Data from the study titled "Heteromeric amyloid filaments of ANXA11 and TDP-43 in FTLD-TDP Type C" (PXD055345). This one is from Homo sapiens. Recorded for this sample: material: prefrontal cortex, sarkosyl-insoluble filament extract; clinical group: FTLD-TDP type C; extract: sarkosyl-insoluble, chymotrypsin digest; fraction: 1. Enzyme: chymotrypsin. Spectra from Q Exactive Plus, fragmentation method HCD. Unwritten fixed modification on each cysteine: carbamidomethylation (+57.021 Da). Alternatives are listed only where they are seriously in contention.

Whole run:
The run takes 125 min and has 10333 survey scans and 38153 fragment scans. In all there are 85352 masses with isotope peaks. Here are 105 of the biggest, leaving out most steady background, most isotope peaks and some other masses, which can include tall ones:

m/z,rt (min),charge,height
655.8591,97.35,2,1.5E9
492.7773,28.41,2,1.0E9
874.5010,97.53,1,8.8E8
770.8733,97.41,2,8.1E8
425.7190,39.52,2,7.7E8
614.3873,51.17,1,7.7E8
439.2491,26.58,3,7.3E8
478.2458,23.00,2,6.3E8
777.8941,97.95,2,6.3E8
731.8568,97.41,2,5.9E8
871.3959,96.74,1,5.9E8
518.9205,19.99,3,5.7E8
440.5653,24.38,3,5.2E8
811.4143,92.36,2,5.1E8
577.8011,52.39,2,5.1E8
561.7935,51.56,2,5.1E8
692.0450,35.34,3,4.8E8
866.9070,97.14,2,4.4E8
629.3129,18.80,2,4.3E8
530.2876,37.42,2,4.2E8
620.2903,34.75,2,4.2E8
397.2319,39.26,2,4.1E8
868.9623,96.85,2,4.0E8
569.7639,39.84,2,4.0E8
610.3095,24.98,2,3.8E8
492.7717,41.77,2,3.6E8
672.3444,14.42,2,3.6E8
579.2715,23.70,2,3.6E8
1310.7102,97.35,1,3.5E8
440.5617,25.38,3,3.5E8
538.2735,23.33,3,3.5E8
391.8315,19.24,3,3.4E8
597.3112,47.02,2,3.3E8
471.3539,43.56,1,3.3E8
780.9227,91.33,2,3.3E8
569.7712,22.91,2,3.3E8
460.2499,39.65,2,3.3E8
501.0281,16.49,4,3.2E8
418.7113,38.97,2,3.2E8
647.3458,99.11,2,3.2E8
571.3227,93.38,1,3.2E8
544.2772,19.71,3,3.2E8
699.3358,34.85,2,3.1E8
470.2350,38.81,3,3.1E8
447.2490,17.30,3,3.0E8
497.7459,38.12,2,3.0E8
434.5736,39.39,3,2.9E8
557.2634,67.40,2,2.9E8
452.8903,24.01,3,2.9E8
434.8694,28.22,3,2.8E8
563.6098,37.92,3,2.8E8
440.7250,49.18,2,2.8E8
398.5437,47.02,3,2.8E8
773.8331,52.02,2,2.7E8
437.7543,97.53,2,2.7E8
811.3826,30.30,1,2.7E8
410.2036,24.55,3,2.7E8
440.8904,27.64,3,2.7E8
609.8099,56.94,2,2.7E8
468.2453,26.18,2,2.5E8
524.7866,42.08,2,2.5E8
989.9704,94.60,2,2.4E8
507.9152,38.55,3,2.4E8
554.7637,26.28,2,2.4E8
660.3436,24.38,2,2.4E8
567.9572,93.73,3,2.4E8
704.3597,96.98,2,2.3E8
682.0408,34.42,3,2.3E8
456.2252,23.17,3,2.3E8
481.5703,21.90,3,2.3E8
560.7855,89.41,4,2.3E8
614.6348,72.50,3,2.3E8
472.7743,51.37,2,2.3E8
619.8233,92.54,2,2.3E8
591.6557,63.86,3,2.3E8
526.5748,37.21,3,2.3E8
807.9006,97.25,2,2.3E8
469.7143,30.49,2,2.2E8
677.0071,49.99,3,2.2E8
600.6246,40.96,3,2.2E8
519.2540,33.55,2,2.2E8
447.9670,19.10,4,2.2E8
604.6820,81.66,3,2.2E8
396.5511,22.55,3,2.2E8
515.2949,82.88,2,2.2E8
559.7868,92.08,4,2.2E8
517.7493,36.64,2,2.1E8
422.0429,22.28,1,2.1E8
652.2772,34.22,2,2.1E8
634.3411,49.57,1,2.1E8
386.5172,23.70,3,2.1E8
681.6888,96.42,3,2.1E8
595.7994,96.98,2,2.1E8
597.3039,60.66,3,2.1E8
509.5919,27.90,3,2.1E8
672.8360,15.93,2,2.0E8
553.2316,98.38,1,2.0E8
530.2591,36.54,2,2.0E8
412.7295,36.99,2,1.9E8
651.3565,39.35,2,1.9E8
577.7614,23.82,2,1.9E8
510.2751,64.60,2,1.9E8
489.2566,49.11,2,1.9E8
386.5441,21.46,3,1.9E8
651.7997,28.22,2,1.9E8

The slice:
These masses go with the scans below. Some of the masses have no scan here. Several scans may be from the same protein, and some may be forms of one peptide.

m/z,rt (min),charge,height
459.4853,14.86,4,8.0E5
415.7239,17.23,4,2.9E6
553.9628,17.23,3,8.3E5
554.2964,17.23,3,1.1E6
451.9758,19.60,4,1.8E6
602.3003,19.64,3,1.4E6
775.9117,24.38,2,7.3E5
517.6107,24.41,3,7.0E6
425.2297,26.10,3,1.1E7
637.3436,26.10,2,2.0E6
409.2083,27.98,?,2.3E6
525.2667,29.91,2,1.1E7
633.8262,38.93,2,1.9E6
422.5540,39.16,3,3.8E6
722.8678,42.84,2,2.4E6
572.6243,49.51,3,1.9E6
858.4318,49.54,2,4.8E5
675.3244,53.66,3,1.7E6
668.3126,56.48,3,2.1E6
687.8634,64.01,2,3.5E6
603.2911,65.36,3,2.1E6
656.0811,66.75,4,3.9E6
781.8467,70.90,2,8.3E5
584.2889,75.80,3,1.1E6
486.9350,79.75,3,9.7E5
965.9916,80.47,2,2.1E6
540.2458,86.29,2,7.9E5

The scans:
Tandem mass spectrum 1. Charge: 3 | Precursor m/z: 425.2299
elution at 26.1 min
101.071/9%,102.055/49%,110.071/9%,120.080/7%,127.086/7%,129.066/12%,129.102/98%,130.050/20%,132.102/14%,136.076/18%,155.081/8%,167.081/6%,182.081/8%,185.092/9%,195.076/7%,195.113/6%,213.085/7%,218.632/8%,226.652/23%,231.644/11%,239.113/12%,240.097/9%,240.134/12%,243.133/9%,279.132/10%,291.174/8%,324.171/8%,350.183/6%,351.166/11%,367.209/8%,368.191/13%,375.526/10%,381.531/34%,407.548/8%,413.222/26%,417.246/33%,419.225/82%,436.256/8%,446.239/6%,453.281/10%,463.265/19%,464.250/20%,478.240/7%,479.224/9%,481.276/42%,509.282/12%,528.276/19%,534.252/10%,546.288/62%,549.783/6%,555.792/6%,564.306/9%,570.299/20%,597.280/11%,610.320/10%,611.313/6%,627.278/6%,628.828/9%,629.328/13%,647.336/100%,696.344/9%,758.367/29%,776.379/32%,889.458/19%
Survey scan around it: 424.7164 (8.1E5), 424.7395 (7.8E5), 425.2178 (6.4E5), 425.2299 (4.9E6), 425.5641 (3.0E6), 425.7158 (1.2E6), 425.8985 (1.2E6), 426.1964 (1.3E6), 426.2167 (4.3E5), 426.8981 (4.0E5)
Potential peptides:
1. QQKLETEREL, probability 99%
Protein: Citron Rho-interacting kinase (CIT, O14578)
Interpreted peaks:
m/z 101.071: a1
m/z 102.055: imm(E)
m/z 132.102: y1
m/z 239.113: b2-H2O
m/z 240.097: b2-NH3
m/z 243.133: y2-H2O
m/z 324.171: y5++
m/z 367.209: b3-H2O
m/z 368.191: b3-NH3
m/z 417.246: y3
m/z 419.225: precursor-H2O+++
m/z 481.276: b4-NH3
m/z 509.282: y8++
m/z 528.276: y4-H2O
m/z 546.288: y4
m/z 564.306: y9-H2O++
m/z 610.320: b5-NH3
m/z 629.328: y5-H2O
m/z 647.336: y5
m/z 758.367: y6-H2O
m/z 776.379: y6
m/z 889.458: y7

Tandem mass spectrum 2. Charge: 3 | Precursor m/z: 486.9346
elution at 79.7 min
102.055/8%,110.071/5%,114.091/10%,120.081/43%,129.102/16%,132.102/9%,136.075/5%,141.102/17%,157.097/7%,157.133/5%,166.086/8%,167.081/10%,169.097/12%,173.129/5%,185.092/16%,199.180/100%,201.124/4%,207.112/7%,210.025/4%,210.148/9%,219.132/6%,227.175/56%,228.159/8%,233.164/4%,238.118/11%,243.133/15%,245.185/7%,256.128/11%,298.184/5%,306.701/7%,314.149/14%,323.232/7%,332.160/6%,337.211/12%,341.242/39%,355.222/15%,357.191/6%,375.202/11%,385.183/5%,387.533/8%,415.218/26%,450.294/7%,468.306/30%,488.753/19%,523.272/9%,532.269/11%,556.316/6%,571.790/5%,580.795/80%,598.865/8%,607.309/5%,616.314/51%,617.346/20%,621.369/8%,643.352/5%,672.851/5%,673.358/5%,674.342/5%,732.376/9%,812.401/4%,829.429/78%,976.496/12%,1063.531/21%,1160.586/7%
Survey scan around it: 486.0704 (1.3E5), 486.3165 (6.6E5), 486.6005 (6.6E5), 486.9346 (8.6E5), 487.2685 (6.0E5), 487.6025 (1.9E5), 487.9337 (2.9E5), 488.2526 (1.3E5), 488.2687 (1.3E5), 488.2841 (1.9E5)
Potential peptides:
1. LLAPSFPDKQRW selected as M+1, probability 99%
Protein: Citron Rho-interacting kinase (CIT, O14578)
Interpreted peaks:
m/z 120.081: imm(F)
m/z 141.102: internal AP-CO
m/z 157.097: internal PS-CO
m/z 167.081: internal PS-H2O
m/z 169.097: internal AP
m/z 185.092: internal PS
m/z 199.180: a2
m/z 227.175: b2
m/z 238.118: internal APS-H2O
m/z 256.128: internal APS
m/z 314.149: internal PSF-H2O
m/z 332.160: internal PSF
m/z 387.533: y9+++
m/z 415.218: y6++
m/z 488.753: y7++
m/z 532.269: y8++
m/z 571.790: y9-H2O++
m/z 580.795: y9++
m/z 607.309: y10-H2O++
m/z 616.314: y10++
m/z 617.346: y4
m/z 672.851: y11++
m/z 673.358: y11++ isotope
m/z 732.376: y5
m/z 812.401: y6-NH3
m/z 829.429: y6
m/z 976.496: y7
m/z 1063.531: y8
m/z 1160.586: y9

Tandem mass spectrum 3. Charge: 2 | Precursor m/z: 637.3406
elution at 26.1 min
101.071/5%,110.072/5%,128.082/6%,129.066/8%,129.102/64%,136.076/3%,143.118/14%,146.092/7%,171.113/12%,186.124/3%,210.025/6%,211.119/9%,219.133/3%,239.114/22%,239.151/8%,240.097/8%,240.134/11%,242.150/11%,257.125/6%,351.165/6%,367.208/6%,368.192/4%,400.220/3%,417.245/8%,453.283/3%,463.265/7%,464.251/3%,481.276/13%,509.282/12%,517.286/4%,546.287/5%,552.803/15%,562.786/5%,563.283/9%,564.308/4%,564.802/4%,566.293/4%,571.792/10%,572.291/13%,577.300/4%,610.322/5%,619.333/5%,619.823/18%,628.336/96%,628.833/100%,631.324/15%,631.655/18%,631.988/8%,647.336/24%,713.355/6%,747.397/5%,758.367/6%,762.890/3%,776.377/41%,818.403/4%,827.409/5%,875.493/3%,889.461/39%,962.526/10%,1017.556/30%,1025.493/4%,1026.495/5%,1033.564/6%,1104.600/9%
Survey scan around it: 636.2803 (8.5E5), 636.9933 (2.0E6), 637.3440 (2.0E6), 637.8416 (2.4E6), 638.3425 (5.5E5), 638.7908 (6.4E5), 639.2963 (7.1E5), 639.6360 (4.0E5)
Same neutral mass as scan 1, in a different charge state and at about the same time. The peaks in common include that scan's y3, y4, y5, y6, y7 and y8++.
Potential peptides:
1. QQKLETEREL, probability 99%
Protein: Citron Rho-interacting kinase (CIT, O14578)
Interpreted peaks:
m/z 101.071: a1
m/z 239.114: b2-H2O
m/z 240.097: b2-NH3
m/z 257.125: b2
m/z 367.208: b3-H2O
m/z 368.192: b3-NH3
m/z 400.220: y3-NH3
m/z 417.245: y3
m/z 481.276: b4-NH3
m/z 509.282: y8++
m/z 546.287: y4
m/z 562.786: b9-H2O++
m/z 563.283: b9-NH3++
m/z 564.308: y9-H2O++
m/z 564.802: y9-NH3++
m/z 571.792: b9++
m/z 572.291: b9++ isotope
m/z 610.322: b5-NH3
m/z 628.336: precursor-H2O++
m/z 628.833: precursor-NH3++
m/z 647.336: y5
m/z 758.367: y6-H2O
m/z 776.377: y6
m/z 889.461: y7
m/z 1017.556: y8

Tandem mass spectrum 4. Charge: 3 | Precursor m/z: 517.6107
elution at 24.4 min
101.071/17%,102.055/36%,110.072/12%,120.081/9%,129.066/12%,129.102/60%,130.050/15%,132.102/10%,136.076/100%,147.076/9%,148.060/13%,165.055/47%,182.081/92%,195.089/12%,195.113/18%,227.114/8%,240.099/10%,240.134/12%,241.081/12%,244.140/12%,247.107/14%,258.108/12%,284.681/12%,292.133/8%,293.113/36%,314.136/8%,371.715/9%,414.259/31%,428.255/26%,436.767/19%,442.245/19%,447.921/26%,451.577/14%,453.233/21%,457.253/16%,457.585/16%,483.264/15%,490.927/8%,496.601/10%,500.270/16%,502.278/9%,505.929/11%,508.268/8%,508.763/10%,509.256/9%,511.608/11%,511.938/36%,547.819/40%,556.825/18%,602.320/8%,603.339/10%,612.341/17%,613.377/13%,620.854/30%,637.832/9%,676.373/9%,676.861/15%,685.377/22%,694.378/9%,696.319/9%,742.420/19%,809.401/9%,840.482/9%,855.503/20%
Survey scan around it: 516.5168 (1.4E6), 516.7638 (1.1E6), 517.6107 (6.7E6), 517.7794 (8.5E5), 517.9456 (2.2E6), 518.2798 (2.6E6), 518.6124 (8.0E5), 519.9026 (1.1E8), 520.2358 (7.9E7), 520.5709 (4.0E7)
Potential peptides:
1. SRKLQEIKEQEY, probability 99%
Protein: Citron Rho-interacting kinase (CIT, O14578)
Interpreted peaks:
m/z 101.071: imm(Q)
m/z 102.055: imm(E)
m/z 136.076: imm(Y)
m/z 182.081: y1
m/z 227.114: b2-NH3
m/z 240.099: internal QE-H2O
m/z 244.140: b2
m/z 258.108: internal QE
m/z 293.113: y2-H2O
m/z 371.715: b6++
m/z 428.255: b7++
m/z 500.270: internal EIKE
m/z 511.608: precursor-H2O+++
m/z 511.938: precursor-NH3+++
m/z 547.819: b9-H2O++
m/z 556.825: b9++
m/z 612.341: b10-NH3++
m/z 613.377: b5
m/z 620.854: b10++
m/z 676.373: b11-H2O++
m/z 676.861: b11-NH3++
m/z 685.377: b11++
m/z 696.319: y5
m/z 742.420: b6
m/z 809.401: y6
m/z 855.503: b7

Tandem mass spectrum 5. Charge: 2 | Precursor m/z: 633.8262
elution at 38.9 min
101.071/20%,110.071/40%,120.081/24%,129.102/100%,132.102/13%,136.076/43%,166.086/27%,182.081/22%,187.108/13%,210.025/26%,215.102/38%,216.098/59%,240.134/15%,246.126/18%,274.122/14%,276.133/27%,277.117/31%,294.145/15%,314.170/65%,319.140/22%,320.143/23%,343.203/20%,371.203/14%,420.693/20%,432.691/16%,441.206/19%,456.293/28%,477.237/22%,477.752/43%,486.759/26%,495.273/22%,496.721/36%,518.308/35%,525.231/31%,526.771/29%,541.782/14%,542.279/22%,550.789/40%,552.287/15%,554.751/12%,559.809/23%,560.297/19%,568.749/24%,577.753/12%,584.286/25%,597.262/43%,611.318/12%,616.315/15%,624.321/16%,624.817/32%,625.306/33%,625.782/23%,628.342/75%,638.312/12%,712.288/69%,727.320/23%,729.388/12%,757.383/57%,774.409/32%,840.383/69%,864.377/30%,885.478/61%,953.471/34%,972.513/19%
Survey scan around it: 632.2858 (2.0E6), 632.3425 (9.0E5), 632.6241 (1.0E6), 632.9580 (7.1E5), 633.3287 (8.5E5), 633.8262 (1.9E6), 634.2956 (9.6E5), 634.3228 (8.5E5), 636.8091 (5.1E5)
Potential peptides:
1. RSVLGDEKSQF selected as M+1, probability 99%
Protein: Citron Rho-interacting kinase (CIT, O14578)
Interpreted peaks:
m/z 101.071: imm(Q)
m/z 120.081: imm(F)
m/z 166.086: y1
m/z 276.133: y2-H2O
m/z 277.117: y2-NH3
m/z 294.145: y2
m/z 456.293: b4
m/z 477.752: b9-H2O++
m/z 486.759: b9++
m/z 541.782: b10-H2O++
m/z 542.279: b10-NH3++
m/z 550.789: b10++
m/z 611.318: b6-NH3
m/z 624.321: precursor-H2O++
m/z 624.817: precursor-NH3++
m/z 628.342: b6
m/z 638.312: y5
m/z 729.388: a7
m/z 757.383: b7
m/z 885.478: b8
m/z 972.513: b9

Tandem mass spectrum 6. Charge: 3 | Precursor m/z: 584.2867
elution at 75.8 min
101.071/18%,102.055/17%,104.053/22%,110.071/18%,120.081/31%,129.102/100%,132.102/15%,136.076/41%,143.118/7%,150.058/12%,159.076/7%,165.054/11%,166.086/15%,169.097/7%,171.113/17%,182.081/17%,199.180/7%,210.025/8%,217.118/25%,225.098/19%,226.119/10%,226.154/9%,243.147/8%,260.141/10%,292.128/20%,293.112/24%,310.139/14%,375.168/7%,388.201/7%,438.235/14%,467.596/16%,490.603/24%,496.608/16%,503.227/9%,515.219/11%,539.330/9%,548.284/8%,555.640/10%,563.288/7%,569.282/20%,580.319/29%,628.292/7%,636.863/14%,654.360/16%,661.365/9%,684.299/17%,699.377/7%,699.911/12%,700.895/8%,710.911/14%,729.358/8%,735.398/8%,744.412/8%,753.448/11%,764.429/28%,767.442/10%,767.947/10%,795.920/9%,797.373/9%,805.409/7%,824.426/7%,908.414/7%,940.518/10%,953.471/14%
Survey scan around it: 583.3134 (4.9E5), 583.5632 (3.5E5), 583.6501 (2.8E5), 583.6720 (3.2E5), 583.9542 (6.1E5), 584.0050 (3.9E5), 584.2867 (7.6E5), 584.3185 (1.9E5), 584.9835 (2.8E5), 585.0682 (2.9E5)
Potential peptides:
1. IGTNKFYEIDMKQY selected as M+1, probability 99%
Protein: Citron Rho-interacting kinase (CIT, O14578)
Interpreted peaks:
m/z 101.071: imm(Q)
m/z 102.055: imm(E)
m/z 104.053: imm(M)
m/z 120.081: imm(F)
m/z 136.076: imm(Y)
m/z 143.118: a2
m/z 171.113: b2
m/z 182.081: y1
m/z 292.128: y2-H2O
m/z 293.112: y2-NH3
m/z 310.139: y2
m/z 375.168: internal DMK
m/z 388.201: internal MKQ
m/z 438.235: y3
m/z 503.227: internal DMKQ
m/z 661.365: b6
m/z 684.299: y5
m/z 824.426: b7
m/z 908.414: y7-H2O
m/z 953.471: b8

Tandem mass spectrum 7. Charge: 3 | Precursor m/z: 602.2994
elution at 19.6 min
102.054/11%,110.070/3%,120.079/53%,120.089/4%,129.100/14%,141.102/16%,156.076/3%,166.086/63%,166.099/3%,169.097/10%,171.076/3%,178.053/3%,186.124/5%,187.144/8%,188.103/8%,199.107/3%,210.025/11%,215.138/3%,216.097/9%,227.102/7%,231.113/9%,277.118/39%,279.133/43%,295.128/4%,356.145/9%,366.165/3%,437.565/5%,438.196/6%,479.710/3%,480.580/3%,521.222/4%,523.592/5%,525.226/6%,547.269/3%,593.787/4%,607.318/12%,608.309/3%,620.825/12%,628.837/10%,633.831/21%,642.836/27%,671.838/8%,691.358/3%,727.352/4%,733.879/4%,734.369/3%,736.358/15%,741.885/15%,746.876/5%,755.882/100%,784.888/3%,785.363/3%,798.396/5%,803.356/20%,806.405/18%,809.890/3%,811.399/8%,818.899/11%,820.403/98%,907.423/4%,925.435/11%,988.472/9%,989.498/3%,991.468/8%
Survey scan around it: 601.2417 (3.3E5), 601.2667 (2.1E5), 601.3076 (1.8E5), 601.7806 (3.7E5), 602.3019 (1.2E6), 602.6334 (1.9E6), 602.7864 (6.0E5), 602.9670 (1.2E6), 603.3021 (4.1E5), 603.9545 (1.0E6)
Potential peptides:
1. APPSSRRKESSTPEEF, probability 90%
Protein: Citron Rho-interacting kinase (CIT, O14578)
Interpreted peaks:
m/z 102.054: imm(E)
m/z 120.079: imm(F)
m/z 141.102: a2
m/z 166.086: y1
m/z 169.097: b2
m/z 199.107: internal TP
m/z 227.102: internal PE
m/z 277.118: y2-H2O
m/z 295.128: y2
m/z 356.145: internal PEE
m/z 521.222: y4
m/z 633.831: b12-H2O++
m/z 642.836: b12++
m/z 691.358: b13++
m/z 746.876: b14-H2O++
m/z 755.882: b14++
m/z 809.890: y14-H2O++
m/z 811.399: b15-H2O++
m/z 818.899: y14++
m/z 820.403: b15++

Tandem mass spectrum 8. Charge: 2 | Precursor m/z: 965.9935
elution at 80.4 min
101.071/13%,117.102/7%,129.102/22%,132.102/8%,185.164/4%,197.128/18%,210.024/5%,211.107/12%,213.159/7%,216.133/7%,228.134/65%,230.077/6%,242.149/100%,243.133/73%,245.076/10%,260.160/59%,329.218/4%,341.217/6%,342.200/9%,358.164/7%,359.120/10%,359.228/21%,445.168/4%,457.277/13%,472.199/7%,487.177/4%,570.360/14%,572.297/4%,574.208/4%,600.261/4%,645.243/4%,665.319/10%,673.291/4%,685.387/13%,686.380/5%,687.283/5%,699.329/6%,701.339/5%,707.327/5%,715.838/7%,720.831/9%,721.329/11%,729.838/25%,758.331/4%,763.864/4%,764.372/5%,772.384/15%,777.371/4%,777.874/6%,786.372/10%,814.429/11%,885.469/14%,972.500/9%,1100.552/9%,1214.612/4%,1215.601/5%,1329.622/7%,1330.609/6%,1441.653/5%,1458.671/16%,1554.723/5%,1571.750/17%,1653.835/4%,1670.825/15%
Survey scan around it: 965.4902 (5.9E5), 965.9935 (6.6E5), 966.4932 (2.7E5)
Potential peptides:
1. LSKQLDEASGANDEIVQL selected as M+1, probability 99%
Protein: Citron Rho-interacting kinase (CIT, O14578)
Interpreted peaks:
m/z 101.071: imm(Q)
m/z 132.102: y1
m/z 185.164: internal IV-CO
m/z 213.159: internal IV
m/z 216.133: internal SK
m/z 228.134: internal VQ
m/z 230.077: internal ND
m/z 242.149: y2-H2O
m/z 243.133: y2-NH3
m/z 245.076: internal DE
m/z 260.160: y2
m/z 329.218: b3
m/z 341.217: y3-H2O
m/z 342.200: y3-NH3
m/z 359.120: internal NDE
m/z 359.228: y3
m/z 457.277: b4
m/z 570.360: b5
m/z 665.319: b13++
m/z 685.387: b6
m/z 720.831: b14-H2O++
m/z 721.329: b14-NH3++
m/z 729.838: b14++
m/z 777.371: b15-H2O++
m/z 777.874: b15-NH3++
m/z 786.372: b15++
m/z 814.429: b7
m/z 885.469: b8
m/z 972.500: b9
m/z 1100.552: b11
m/z 1214.612: b12
m/z 1329.622: b13
m/z 1441.653: b14-NH3
m/z 1458.671: b14
m/z 1554.723: b15-NH3
m/z 1571.750: b15
m/z 1670.825: b16

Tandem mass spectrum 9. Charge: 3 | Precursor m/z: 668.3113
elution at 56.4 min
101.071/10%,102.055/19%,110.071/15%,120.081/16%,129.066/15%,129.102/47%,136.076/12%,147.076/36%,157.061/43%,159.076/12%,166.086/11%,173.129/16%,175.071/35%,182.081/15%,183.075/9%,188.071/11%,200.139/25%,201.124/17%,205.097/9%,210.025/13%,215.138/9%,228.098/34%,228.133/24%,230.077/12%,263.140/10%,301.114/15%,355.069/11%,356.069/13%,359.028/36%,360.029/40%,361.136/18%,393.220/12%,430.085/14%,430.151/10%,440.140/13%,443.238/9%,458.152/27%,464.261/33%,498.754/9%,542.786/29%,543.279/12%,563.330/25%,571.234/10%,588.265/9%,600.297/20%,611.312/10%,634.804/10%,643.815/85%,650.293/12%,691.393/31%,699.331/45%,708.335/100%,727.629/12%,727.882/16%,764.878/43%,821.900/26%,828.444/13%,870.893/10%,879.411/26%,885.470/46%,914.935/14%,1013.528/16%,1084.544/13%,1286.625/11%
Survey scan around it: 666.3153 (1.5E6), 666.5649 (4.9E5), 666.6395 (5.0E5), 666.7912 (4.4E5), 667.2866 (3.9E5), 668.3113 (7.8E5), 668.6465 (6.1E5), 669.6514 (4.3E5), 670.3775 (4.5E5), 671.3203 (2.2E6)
Potential peptides:
1. SSADNLESDAQGHQVAARF, probability 99%
Protein: Brefeldin A-inhibited guanine nucleotide-exchange protein 2 (ARFGEF2, Q9Y6D5)
Interpreted peaks:
m/z 101.071: imm(Q)
m/z 102.055: imm(E)
m/z 110.071: imm(H)
m/z 120.081: imm(F)
m/z 147.076: a2
m/z 157.061: b2-H2O
m/z 159.076: internal SA
m/z 166.086: y1
m/z 175.071: b2
m/z 200.139: internal NL-CO
m/z 228.098: b3-H2O
m/z 228.133: internal NL
m/z 230.077: internal DN
m/z 301.114: internal ADN
m/z 361.136: b4
m/z 393.220: y3
m/z 443.238: y8++
m/z 458.152: b5-NH3
m/z 464.261: y4
m/z 498.754: y9-NH3++
m/z 542.786: y10++
m/z 563.330: y5
m/z 571.234: b6-NH3
m/z 588.265: b6
m/z 600.297: y11++
m/z 634.804: y12-H2O++
m/z 643.815: y12++
m/z 691.393: y6
m/z 699.331: y13-H2O++
m/z 708.335: y13++
m/z 764.878: y14++
m/z 821.900: y15++
m/z 828.444: y7
m/z 870.893: y16-NH3++
m/z 879.411: y16++
m/z 885.470: y8
m/z 914.935: y17++
m/z 1013.528: y9
m/z 1286.625: y12

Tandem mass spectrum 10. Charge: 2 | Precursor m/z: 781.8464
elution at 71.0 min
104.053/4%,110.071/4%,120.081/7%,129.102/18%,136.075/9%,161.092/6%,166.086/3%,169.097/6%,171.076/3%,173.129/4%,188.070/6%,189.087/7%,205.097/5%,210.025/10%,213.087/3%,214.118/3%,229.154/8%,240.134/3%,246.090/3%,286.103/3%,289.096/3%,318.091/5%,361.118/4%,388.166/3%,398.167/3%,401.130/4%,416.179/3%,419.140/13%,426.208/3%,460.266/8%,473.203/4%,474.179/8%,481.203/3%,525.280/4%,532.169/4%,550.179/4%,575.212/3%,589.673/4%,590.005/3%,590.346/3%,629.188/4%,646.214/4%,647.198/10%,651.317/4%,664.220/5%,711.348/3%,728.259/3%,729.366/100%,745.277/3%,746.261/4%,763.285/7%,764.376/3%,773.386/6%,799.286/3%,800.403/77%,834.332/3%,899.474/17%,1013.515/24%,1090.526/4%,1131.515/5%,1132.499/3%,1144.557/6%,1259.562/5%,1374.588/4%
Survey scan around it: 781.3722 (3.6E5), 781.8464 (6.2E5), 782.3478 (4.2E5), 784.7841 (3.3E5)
Potential peptides:
1. TSDDMNVAPGDRVW, probability 99%
Protein: Brefeldin A-inhibited guanine nucleotide-exchange protein 2 (ARFGEF2, Q9Y6D5)
Interpreted peaks:
m/z 104.053: imm(M)
m/z 161.092: a2
m/z 169.097: internal AP
m/z 171.076: b2-H2O
m/z 189.087: b2
m/z 205.097: y1
m/z 214.118: internal NV
m/z 246.090: internal MN
m/z 286.103: b3-H2O
m/z 318.091: internal SDD
m/z 361.118: internal DMN
m/z 401.130: b4-H2O
m/z 419.140: b4
m/z 426.208: internal PGDR
m/z 460.266: y3
m/z 525.280: internal PGDRV
m/z 532.169: b5-H2O
m/z 550.179: b5
m/z 646.214: b6-H2O
m/z 647.198: b6-NH3
m/z 664.220: b6
m/z 711.348: y6-H2O
m/z 729.366: y6
m/z 745.277: b7-H2O
m/z 746.261: b7-NH3
m/z 763.285: b7
m/z 800.403: y7
m/z 834.332: b8
m/z 899.474: y8
m/z 1013.515: y9
m/z 1144.557: y10

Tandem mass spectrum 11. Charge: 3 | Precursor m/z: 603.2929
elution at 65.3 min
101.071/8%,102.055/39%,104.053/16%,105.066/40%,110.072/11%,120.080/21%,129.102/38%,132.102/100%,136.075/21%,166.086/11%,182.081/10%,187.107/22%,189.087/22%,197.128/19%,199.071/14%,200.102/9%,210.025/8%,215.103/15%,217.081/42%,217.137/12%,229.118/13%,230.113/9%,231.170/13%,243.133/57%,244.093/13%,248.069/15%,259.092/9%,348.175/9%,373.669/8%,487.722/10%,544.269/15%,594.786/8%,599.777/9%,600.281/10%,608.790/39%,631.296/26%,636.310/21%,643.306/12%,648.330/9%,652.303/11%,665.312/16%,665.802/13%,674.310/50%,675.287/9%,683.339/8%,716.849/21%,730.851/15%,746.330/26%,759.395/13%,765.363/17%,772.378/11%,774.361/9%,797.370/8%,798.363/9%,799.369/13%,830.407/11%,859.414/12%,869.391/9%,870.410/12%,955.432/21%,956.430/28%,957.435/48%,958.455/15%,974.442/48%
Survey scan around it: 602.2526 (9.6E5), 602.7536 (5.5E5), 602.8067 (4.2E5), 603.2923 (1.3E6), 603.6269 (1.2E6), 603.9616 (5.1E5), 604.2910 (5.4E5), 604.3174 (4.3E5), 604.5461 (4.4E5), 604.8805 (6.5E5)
Potential peptides:
1. TQRNMKAQEEMISEL, probability 99%
Protein: Citron Rho-interacting kinase (CIT, O14578)
Interpreted peaks:
m/z 101.071: imm(Q)
m/z 102.055: imm(E)
m/z 104.053: imm(M)
m/z 132.102: y1
m/z 230.113: b2
m/z 243.133: y2-H2O
m/z 348.175: y3
m/z 544.269: b9++
m/z 600.281: b10-NH3++
m/z 608.790: b10++
m/z 631.296: b5
m/z 665.802: b11-NH3++
m/z 674.310: b11++
m/z 730.851: b12++
m/z 759.395: b6
m/z 765.363: b13-H2O++
m/z 774.361: b13++

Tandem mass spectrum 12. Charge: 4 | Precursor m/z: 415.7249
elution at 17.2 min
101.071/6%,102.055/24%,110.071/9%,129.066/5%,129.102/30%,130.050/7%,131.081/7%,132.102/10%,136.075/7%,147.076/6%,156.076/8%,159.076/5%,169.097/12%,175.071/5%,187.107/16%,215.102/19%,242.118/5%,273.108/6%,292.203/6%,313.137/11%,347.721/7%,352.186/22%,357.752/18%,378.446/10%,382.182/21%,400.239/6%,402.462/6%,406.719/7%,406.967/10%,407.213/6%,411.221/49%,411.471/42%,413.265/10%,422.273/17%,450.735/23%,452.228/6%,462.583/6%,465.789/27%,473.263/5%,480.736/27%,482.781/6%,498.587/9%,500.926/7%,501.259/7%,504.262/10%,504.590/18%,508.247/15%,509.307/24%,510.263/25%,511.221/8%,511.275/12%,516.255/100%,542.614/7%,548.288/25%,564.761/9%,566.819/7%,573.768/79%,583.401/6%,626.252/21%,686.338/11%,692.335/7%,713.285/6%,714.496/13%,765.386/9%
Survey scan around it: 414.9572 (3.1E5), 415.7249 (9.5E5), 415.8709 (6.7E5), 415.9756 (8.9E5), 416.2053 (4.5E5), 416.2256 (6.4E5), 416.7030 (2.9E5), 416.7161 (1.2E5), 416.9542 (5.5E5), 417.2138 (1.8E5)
Potential peptides:
1. QNREDSSEGIRKKL, probability 98%
Protein: Citron Rho-interacting kinase (CIT, O14578)
Interpreted peaks:
m/z 101.071: a1
m/z 102.055: imm(E)
m/z 132.102: y1
m/z 313.137: b5-H2O++
m/z 357.752: y6++
m/z 382.182: b3-NH3
m/z 411.221: precursor-H2O++++
m/z 411.471: precursor-NH3++++
m/z 413.265: y7-H2O++
m/z 422.273: y7++
m/z 465.789: y8++
m/z 473.263: y12+++
m/z 509.307: y9++
m/z 510.263: b13+++
m/z 511.221: b4-NH3
m/z 511.275: y13+++
m/z 566.819: y10++
m/z 626.252: b5-NH3
m/z 692.335: b12-NH3++
m/z 713.285: b6-NH3
m/z 714.496: y6

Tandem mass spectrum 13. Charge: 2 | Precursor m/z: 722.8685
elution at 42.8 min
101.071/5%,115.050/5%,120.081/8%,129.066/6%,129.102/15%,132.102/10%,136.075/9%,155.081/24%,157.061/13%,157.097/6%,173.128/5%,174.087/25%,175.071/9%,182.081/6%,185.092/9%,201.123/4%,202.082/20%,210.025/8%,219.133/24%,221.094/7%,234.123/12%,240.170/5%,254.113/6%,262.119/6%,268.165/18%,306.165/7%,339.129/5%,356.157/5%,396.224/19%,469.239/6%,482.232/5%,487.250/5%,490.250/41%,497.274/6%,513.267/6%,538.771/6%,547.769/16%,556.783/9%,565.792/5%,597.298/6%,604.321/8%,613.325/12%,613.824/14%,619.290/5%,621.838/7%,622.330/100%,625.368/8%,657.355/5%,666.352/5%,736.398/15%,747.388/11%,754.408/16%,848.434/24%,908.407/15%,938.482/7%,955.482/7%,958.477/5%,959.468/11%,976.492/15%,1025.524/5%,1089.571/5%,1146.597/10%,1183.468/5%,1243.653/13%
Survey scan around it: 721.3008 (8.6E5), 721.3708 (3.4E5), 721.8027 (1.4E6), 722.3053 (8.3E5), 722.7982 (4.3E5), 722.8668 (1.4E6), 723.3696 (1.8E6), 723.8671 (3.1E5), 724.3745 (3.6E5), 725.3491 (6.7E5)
Potential peptides:
1. NSPGLQTKEPSSSL, probability 99%
Protein: Citron Rho-interacting kinase (CIT, O14578)
Interpreted peaks:
m/z 101.071: imm(Q)
m/z 132.102: y1
m/z 155.081: internal PG
m/z 157.061: internal SS-H2O
m/z 157.097: internal SP-CO
m/z 174.087: a2
m/z 175.071: internal SS
m/z 185.092: internal SP
m/z 201.123: y2-H2O
m/z 202.082: b2
m/z 219.133: y2
m/z 268.165: internal PGL
m/z 306.165: y3
m/z 339.129: b4-NH3
m/z 356.157: b4
m/z 396.224: internal PGLQ
m/z 469.239: b5
m/z 487.250: internal QTKE
m/z 490.250: y5
m/z 497.274: internal PGLQT
m/z 597.298: b6
m/z 613.325: y12-H2O++
m/z 613.824: y12-H2O++ isotope
m/z 619.290: y6
m/z 622.330: y12++
m/z 625.368: internal PGLQTK
m/z 747.388: y7
m/z 848.434: y8
m/z 955.482: b9
m/z 958.477: y9-H2O
m/z 959.468: y9-NH3
m/z 976.492: y9
m/z 1089.571: y10
m/z 1146.597: y11
m/z 1243.653: y12

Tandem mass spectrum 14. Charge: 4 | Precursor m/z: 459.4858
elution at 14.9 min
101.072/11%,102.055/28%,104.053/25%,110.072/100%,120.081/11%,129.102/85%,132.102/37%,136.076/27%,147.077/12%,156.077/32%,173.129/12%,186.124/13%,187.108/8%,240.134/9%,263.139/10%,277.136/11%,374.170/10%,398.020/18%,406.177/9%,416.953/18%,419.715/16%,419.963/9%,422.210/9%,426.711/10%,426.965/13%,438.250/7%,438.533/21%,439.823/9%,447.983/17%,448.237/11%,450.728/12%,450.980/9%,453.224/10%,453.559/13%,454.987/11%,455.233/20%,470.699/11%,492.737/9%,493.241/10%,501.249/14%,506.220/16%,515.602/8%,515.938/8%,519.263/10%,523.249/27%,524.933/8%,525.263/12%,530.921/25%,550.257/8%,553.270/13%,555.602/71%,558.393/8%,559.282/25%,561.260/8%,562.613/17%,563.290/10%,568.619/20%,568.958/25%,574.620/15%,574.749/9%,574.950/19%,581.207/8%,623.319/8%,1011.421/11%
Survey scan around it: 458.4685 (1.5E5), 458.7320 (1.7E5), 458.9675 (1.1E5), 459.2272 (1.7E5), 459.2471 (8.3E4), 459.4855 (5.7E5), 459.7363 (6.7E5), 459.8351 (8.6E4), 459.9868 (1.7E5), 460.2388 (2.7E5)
Potential peptides:
1. MQRHEEEAHEKGKIL, probability 99%
Protein: Citron Rho-interacting kinase (CIT, O14578)
Interpreted peaks:
m/z 101.072: imm(Q)
m/z 102.055: imm(E)
m/z 104.053: imm(M)
m/z 110.072: imm(H)
m/z 132.102: y1
m/z 277.136: b4++
m/z 406.177: b6++
m/z 454.987: precursor-H2O++++
m/z 455.233: precursor-NH3++++
m/z 470.699: b7++
m/z 506.220: b8++
m/z 530.921: b13+++
m/z 553.270: b4
m/z 558.393: y5
m/z 568.619: b14+++
m/z 568.958: b14+++ isotope
m/z 574.749: b9++
m/z 1011.421: b8

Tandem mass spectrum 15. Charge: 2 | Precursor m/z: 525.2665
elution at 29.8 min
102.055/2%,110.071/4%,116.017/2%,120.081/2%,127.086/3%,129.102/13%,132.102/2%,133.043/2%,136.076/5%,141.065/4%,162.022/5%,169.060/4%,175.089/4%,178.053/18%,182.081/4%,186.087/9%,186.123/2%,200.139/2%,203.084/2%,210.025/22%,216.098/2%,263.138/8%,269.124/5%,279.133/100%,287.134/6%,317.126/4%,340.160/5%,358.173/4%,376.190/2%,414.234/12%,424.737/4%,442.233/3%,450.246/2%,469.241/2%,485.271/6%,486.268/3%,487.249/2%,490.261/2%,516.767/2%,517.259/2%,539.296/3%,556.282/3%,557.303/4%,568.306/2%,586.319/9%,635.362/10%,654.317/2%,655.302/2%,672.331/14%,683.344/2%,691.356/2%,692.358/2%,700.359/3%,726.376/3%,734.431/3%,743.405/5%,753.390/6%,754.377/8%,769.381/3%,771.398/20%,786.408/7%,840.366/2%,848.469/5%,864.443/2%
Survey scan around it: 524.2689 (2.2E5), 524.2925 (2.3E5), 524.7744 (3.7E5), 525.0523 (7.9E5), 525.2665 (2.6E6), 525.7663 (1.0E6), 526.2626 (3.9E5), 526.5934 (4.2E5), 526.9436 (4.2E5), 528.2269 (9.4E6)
Potential peptides:
1. ANTAKADVPY, probability 99%
Protein: Citron Rho-interacting kinase (CIT, O14578)
Interpreted peaks:
m/z 136.076: imm(Y)
m/z 169.060: b2-NH3
m/z 182.081: y1
m/z 186.087: b2
m/z 200.139: internal AK
m/z 216.098: internal NT
m/z 269.124: b3-H2O
m/z 279.133: y2
m/z 287.134: b3
m/z 340.160: b4-H2O
m/z 358.173: b4
m/z 414.234: internal KADV
m/z 469.241: b5-NH3
m/z 486.268: b5
m/z 539.296: b6-H2O
m/z 557.303: b6
m/z 654.317: b7-H2O
m/z 655.302: b7-NH3
m/z 672.331: b7
m/z 692.358: y6
m/z 743.405: a8
m/z 753.390: b8-H2O
m/z 754.377: b8-NH3
m/z 771.398: b8
m/z 864.443: y8

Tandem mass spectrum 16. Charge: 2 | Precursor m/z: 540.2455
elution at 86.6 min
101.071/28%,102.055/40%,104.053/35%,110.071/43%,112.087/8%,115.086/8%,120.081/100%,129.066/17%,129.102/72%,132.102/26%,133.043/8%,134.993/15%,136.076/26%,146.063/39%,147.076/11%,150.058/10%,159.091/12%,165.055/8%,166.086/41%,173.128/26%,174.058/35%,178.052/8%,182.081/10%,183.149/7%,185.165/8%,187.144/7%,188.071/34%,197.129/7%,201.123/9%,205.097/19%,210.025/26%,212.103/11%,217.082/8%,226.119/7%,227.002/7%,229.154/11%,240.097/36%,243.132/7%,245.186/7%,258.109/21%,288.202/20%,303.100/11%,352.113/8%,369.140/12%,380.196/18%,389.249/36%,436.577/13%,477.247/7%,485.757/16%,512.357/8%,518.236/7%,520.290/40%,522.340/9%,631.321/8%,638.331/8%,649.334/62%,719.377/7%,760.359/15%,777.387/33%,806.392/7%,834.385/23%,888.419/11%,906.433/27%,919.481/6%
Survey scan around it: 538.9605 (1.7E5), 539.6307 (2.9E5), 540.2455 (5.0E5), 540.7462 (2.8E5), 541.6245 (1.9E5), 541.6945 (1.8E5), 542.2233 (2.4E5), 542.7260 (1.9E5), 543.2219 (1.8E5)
Potential peptides:
1. (ac)-MEQEMTRL, probability 99%
Protein: Citron Rho-interacting kinase (CIT, O14578)
Interpreted peaks:
m/z 101.071: imm(Q)
m/z 102.055: imm(E)
m/z 104.053: imm(M)
m/z 112.087: imm(R-NH3)
m/z 132.102: y1
m/z 146.063: a1
m/z 174.058: b1
m/z 288.202: y2
m/z 303.100: b2
m/z 380.196: y6-H2O++
m/z 389.249: y3
m/z 518.236: internal EMTR
m/z 520.290: y4
m/z 631.321: y5-H2O
m/z 649.334: y5
m/z 760.359: y6-NH3
m/z 777.387: y6
m/z 888.419: y7-H2O
m/z 906.433: y7

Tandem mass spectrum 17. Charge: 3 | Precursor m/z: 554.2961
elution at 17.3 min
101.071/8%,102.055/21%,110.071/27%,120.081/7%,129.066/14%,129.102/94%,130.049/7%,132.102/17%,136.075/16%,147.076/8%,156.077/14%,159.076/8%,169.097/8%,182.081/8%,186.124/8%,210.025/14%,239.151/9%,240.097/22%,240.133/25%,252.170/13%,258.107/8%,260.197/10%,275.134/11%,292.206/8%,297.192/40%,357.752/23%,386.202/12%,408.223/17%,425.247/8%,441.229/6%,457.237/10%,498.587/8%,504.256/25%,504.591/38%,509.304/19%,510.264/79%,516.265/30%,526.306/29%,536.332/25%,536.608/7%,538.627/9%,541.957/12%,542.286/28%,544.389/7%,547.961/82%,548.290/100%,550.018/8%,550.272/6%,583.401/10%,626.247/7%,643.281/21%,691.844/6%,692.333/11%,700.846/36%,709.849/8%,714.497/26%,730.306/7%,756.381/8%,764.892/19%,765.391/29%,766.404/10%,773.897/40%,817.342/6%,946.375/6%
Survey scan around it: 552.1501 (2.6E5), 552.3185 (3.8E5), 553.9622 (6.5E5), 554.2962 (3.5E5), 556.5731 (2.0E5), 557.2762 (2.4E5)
Potential peptides:
1. QNREDSSEGIRKKL selected as M+1, probability 99%
Protein: Citron Rho-interacting kinase (CIT, O14578)
Interpreted peaks:
m/z 101.071: a1
m/z 102.055: imm(E)
m/z 132.102: y1
m/z 260.197: y2
m/z 357.752: y6++
m/z 509.304: y9++
m/z 544.389: y4
m/z 547.961: precursor-H2O+++
m/z 548.290: precursor-NH3+++
m/z 626.247: b5-NH3
m/z 643.281: b5
m/z 691.844: b12-H2O++
m/z 692.333: b12-NH3++
m/z 700.846: b12++
m/z 714.497: y6
m/z 730.306: b6
m/z 756.381: b13-NH3++
m/z 764.892: b13++
m/z 765.391: b13++ isotope
m/z 766.404: y13++
m/z 817.342: b7
m/z 946.375: b8

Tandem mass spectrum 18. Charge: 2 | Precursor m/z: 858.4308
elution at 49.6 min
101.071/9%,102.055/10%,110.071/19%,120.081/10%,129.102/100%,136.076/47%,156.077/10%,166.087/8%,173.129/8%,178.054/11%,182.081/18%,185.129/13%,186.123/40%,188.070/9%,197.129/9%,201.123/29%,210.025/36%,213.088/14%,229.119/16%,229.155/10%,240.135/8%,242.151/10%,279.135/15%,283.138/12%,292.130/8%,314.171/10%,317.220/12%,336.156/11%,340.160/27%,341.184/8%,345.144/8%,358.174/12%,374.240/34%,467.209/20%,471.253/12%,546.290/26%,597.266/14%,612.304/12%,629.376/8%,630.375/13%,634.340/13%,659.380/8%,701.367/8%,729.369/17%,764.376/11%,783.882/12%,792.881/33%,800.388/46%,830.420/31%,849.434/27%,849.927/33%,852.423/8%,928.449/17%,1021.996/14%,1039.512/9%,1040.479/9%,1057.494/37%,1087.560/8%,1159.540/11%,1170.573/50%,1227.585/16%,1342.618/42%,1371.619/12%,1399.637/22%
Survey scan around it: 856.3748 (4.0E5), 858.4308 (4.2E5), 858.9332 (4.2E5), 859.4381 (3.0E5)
Potential peptides:
1. GQERLTDQEIGDGKGL, probability 99%
Protein: Brefeldin A-inhibited guanine nucleotide-exchange protein 2 (ARFGEF2, Q9Y6D5)
Interpreted peaks:
m/z 101.071: imm(Q)
m/z 102.055: imm(E)
m/z 317.220: y3
m/z 358.174: internal GDGK
m/z 374.240: y4
m/z 471.253: y5-H2O
m/z 546.290: y6
m/z 659.380: y7
m/z 701.367: y13++
m/z 764.376: b14++
m/z 783.882: b15-H2O++
m/z 792.881: b15++
m/z 800.388: b7
m/z 849.434: precursor-H2O++
m/z 849.927: precursor-NH3++
m/z 928.449: b8
m/z 1040.479: b9-NH3
m/z 1057.494: b9
m/z 1170.573: b10
m/z 1227.585: b11
m/z 1342.618: b12
m/z 1399.637: b13

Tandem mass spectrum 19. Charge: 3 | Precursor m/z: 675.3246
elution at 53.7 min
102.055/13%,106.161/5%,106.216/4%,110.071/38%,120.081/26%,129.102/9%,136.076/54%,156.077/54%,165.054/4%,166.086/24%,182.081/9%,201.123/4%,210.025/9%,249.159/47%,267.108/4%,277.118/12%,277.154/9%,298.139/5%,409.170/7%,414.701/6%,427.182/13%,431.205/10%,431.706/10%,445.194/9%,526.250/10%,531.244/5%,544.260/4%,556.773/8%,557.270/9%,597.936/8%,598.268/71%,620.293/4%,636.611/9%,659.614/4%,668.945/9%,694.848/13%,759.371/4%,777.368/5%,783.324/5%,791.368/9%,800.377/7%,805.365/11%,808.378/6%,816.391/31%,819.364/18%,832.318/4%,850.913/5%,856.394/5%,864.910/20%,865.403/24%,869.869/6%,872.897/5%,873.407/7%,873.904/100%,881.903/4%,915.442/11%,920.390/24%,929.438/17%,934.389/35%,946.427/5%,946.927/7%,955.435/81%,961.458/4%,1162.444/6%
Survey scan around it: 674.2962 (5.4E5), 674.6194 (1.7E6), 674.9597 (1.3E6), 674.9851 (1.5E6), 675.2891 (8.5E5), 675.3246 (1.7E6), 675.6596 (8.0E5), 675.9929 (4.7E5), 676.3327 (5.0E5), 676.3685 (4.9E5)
Potential peptides:
1. IYDNEAREAGQRPVEEF selected as M+1, probability 99%
Protein: Citron Rho-interacting kinase (CIT, O14578)
Interpreted peaks:
m/z 102.055: imm(E)
m/z 120.081: imm(F)
m/z 136.076: imm(Y)
m/z 166.086: y1
m/z 249.159: a2
m/z 277.118: y2-H2O
m/z 277.154: b2
m/z 431.706: b7++
m/z 620.293: y5
m/z 694.848: y12++
m/z 759.371: y13++
m/z 816.391: y14++
m/z 864.910: b15++
m/z 873.904: y15++
m/z 929.438: b16++
m/z 946.427: y16-H2O++
m/z 946.927: y16-NH3++
m/z 955.435: y16++

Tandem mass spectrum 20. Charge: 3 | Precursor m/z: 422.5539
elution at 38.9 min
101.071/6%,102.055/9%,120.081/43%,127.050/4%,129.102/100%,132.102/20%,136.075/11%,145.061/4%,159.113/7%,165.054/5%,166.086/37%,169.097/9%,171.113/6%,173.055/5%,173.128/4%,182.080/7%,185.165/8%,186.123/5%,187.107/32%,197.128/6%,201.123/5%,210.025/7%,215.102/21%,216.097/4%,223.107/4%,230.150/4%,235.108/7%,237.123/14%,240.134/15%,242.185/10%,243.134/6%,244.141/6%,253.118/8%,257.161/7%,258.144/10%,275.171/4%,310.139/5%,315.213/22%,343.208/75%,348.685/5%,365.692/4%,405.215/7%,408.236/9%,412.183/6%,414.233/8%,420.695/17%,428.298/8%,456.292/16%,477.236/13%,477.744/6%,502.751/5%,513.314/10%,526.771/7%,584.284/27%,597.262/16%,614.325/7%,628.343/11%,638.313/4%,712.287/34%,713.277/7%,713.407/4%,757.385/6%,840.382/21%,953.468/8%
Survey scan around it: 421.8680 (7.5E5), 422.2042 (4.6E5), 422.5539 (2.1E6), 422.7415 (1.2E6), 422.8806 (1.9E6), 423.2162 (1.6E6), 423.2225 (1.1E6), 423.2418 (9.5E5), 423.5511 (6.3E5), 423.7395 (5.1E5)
Potential peptides:
1. RSVLGDEKSQF, probability 98%
Protein: Citron Rho-interacting kinase (CIT, O14578)
Interpreted peaks:
m/z 101.071: imm(Q)
m/z 102.055: imm(E)
m/z 120.081: imm(F)
m/z 166.086: y1
m/z 244.141: b2
m/z 257.161: b5++
m/z 315.213: a3
m/z 343.208: b3
m/z 428.298: a4
m/z 456.292: b4
m/z 502.751: y9-H2O++
m/z 513.314: b5
m/z 628.343: b6
m/z 638.313: y5
m/z 757.385: b7

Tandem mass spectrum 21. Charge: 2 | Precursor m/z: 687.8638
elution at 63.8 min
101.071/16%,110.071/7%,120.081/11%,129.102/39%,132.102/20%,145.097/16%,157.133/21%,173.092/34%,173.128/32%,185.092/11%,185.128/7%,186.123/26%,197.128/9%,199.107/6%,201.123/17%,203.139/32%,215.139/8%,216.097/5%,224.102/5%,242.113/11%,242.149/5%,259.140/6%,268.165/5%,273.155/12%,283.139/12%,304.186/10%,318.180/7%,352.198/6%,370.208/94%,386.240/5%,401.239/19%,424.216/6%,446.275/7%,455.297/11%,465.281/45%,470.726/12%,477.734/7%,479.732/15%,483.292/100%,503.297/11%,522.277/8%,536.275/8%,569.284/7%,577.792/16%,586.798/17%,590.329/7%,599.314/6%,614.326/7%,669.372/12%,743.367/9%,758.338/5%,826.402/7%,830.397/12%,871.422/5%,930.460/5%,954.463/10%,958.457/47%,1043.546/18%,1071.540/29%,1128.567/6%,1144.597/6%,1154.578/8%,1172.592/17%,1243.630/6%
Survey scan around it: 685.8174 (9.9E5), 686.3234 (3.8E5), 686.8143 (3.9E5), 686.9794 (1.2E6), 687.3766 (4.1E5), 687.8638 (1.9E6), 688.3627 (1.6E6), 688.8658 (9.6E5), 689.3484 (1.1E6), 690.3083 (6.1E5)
Potential peptides:
1. SLQERESQLTAL, probability 99%
Protein: Citron Rho-interacting kinase (CIT, O14578)
Interpreted peaks:
m/z 101.071: imm(Q)
m/z 132.102: y1
m/z 173.128: a2
m/z 185.128: y2-H2O
m/z 201.123: b2
m/z 203.139: y2
m/z 304.186: y3
m/z 470.726: b8-H2O++
m/z 479.732: b8++
m/z 536.275: b9++
m/z 577.792: b10-H2O++
m/z 586.798: b10++
m/z 614.326: b5
m/z 743.367: b6
m/z 830.397: b7
m/z 930.460: a8
m/z 958.457: b8
m/z 1043.546: a9
m/z 1071.540: b9
m/z 1144.597: a10
m/z 1154.578: b10-H2O
m/z 1172.592: b10
m/z 1243.630: b11

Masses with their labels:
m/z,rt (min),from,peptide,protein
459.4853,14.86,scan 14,MQRHEEEAHEKGKIL,CIT
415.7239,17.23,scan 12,QNREDSSEGIRKKL,CIT
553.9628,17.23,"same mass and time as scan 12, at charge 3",QNREDSSEGIRKKL,CIT
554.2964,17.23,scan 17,QNREDSSEGIRKKL selected as M+1,CIT
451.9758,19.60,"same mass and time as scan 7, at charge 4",APPSSRRKESSTPEEF,CIT
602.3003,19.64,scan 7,APPSSRRKESSTPEEF,CIT
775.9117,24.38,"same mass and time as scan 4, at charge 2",SRKLQEIKEQEY,CIT
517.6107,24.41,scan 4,SRKLQEIKEQEY,CIT
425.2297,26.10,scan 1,QQKLETEREL,CIT
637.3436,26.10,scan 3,QQKLETEREL,CIT
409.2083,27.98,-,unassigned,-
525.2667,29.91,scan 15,ANTAKADVPY,CIT
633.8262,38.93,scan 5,RSVLGDEKSQF selected as M+1,CIT
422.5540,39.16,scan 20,RSVLGDEKSQF,CIT
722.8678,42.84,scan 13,NSPGLQTKEPSSSL,CIT
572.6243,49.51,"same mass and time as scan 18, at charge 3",GQERLTDQEIGDGKGL,ARFGEF2
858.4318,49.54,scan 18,GQERLTDQEIGDGKGL,ARFGEF2
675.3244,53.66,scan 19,IYDNEAREAGQRPVEEF selected as M+1,CIT
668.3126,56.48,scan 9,SSADNLESDAQGHQVAARF,ARFGEF2
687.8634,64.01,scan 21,SLQERESQLTAL,CIT
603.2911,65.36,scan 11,TQRNMKAQEEMISEL,CIT
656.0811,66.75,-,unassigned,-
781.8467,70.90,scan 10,TSDDMNVAPGDRVW,ARFGEF2
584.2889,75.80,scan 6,IGTNKFYEIDMKQY selected as M+1,CIT
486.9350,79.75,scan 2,LLAPSFPDKQRW selected as M+1,CIT
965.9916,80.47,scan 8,LSKQLDEASGANDEIVQL selected as M+1,CIT
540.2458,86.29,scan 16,(ac)-MEQEMTRL,CIT

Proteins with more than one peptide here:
- Scans 1, 2, 3, 4, 5, 6, 7, 8, 11, 12, 13, 14, 15, 16, 17, 19, 20 and 21: 15 peptides of Citron Rho-interacting kinase (CIT, O14578). These scans cover residues 468-475, 546-557, 677-690, 746-760, 798-812, 882-893, 970-987, 1047-1057, 1139-1148, 1334-1349, 1431-1444, 1477-1493, 1514-1523, 1543-1554 and 1746-1759 of its 2027 residues.
- Scans 9, 10 and 18: 3 peptides of Brefeldin A-inhibited guanine nucleotide-exchange protein 2 (ARFGEF2, Q9Y6D5). These scans cover residues 348-366, 592-607 and 1312-1325 of its 1785 residues.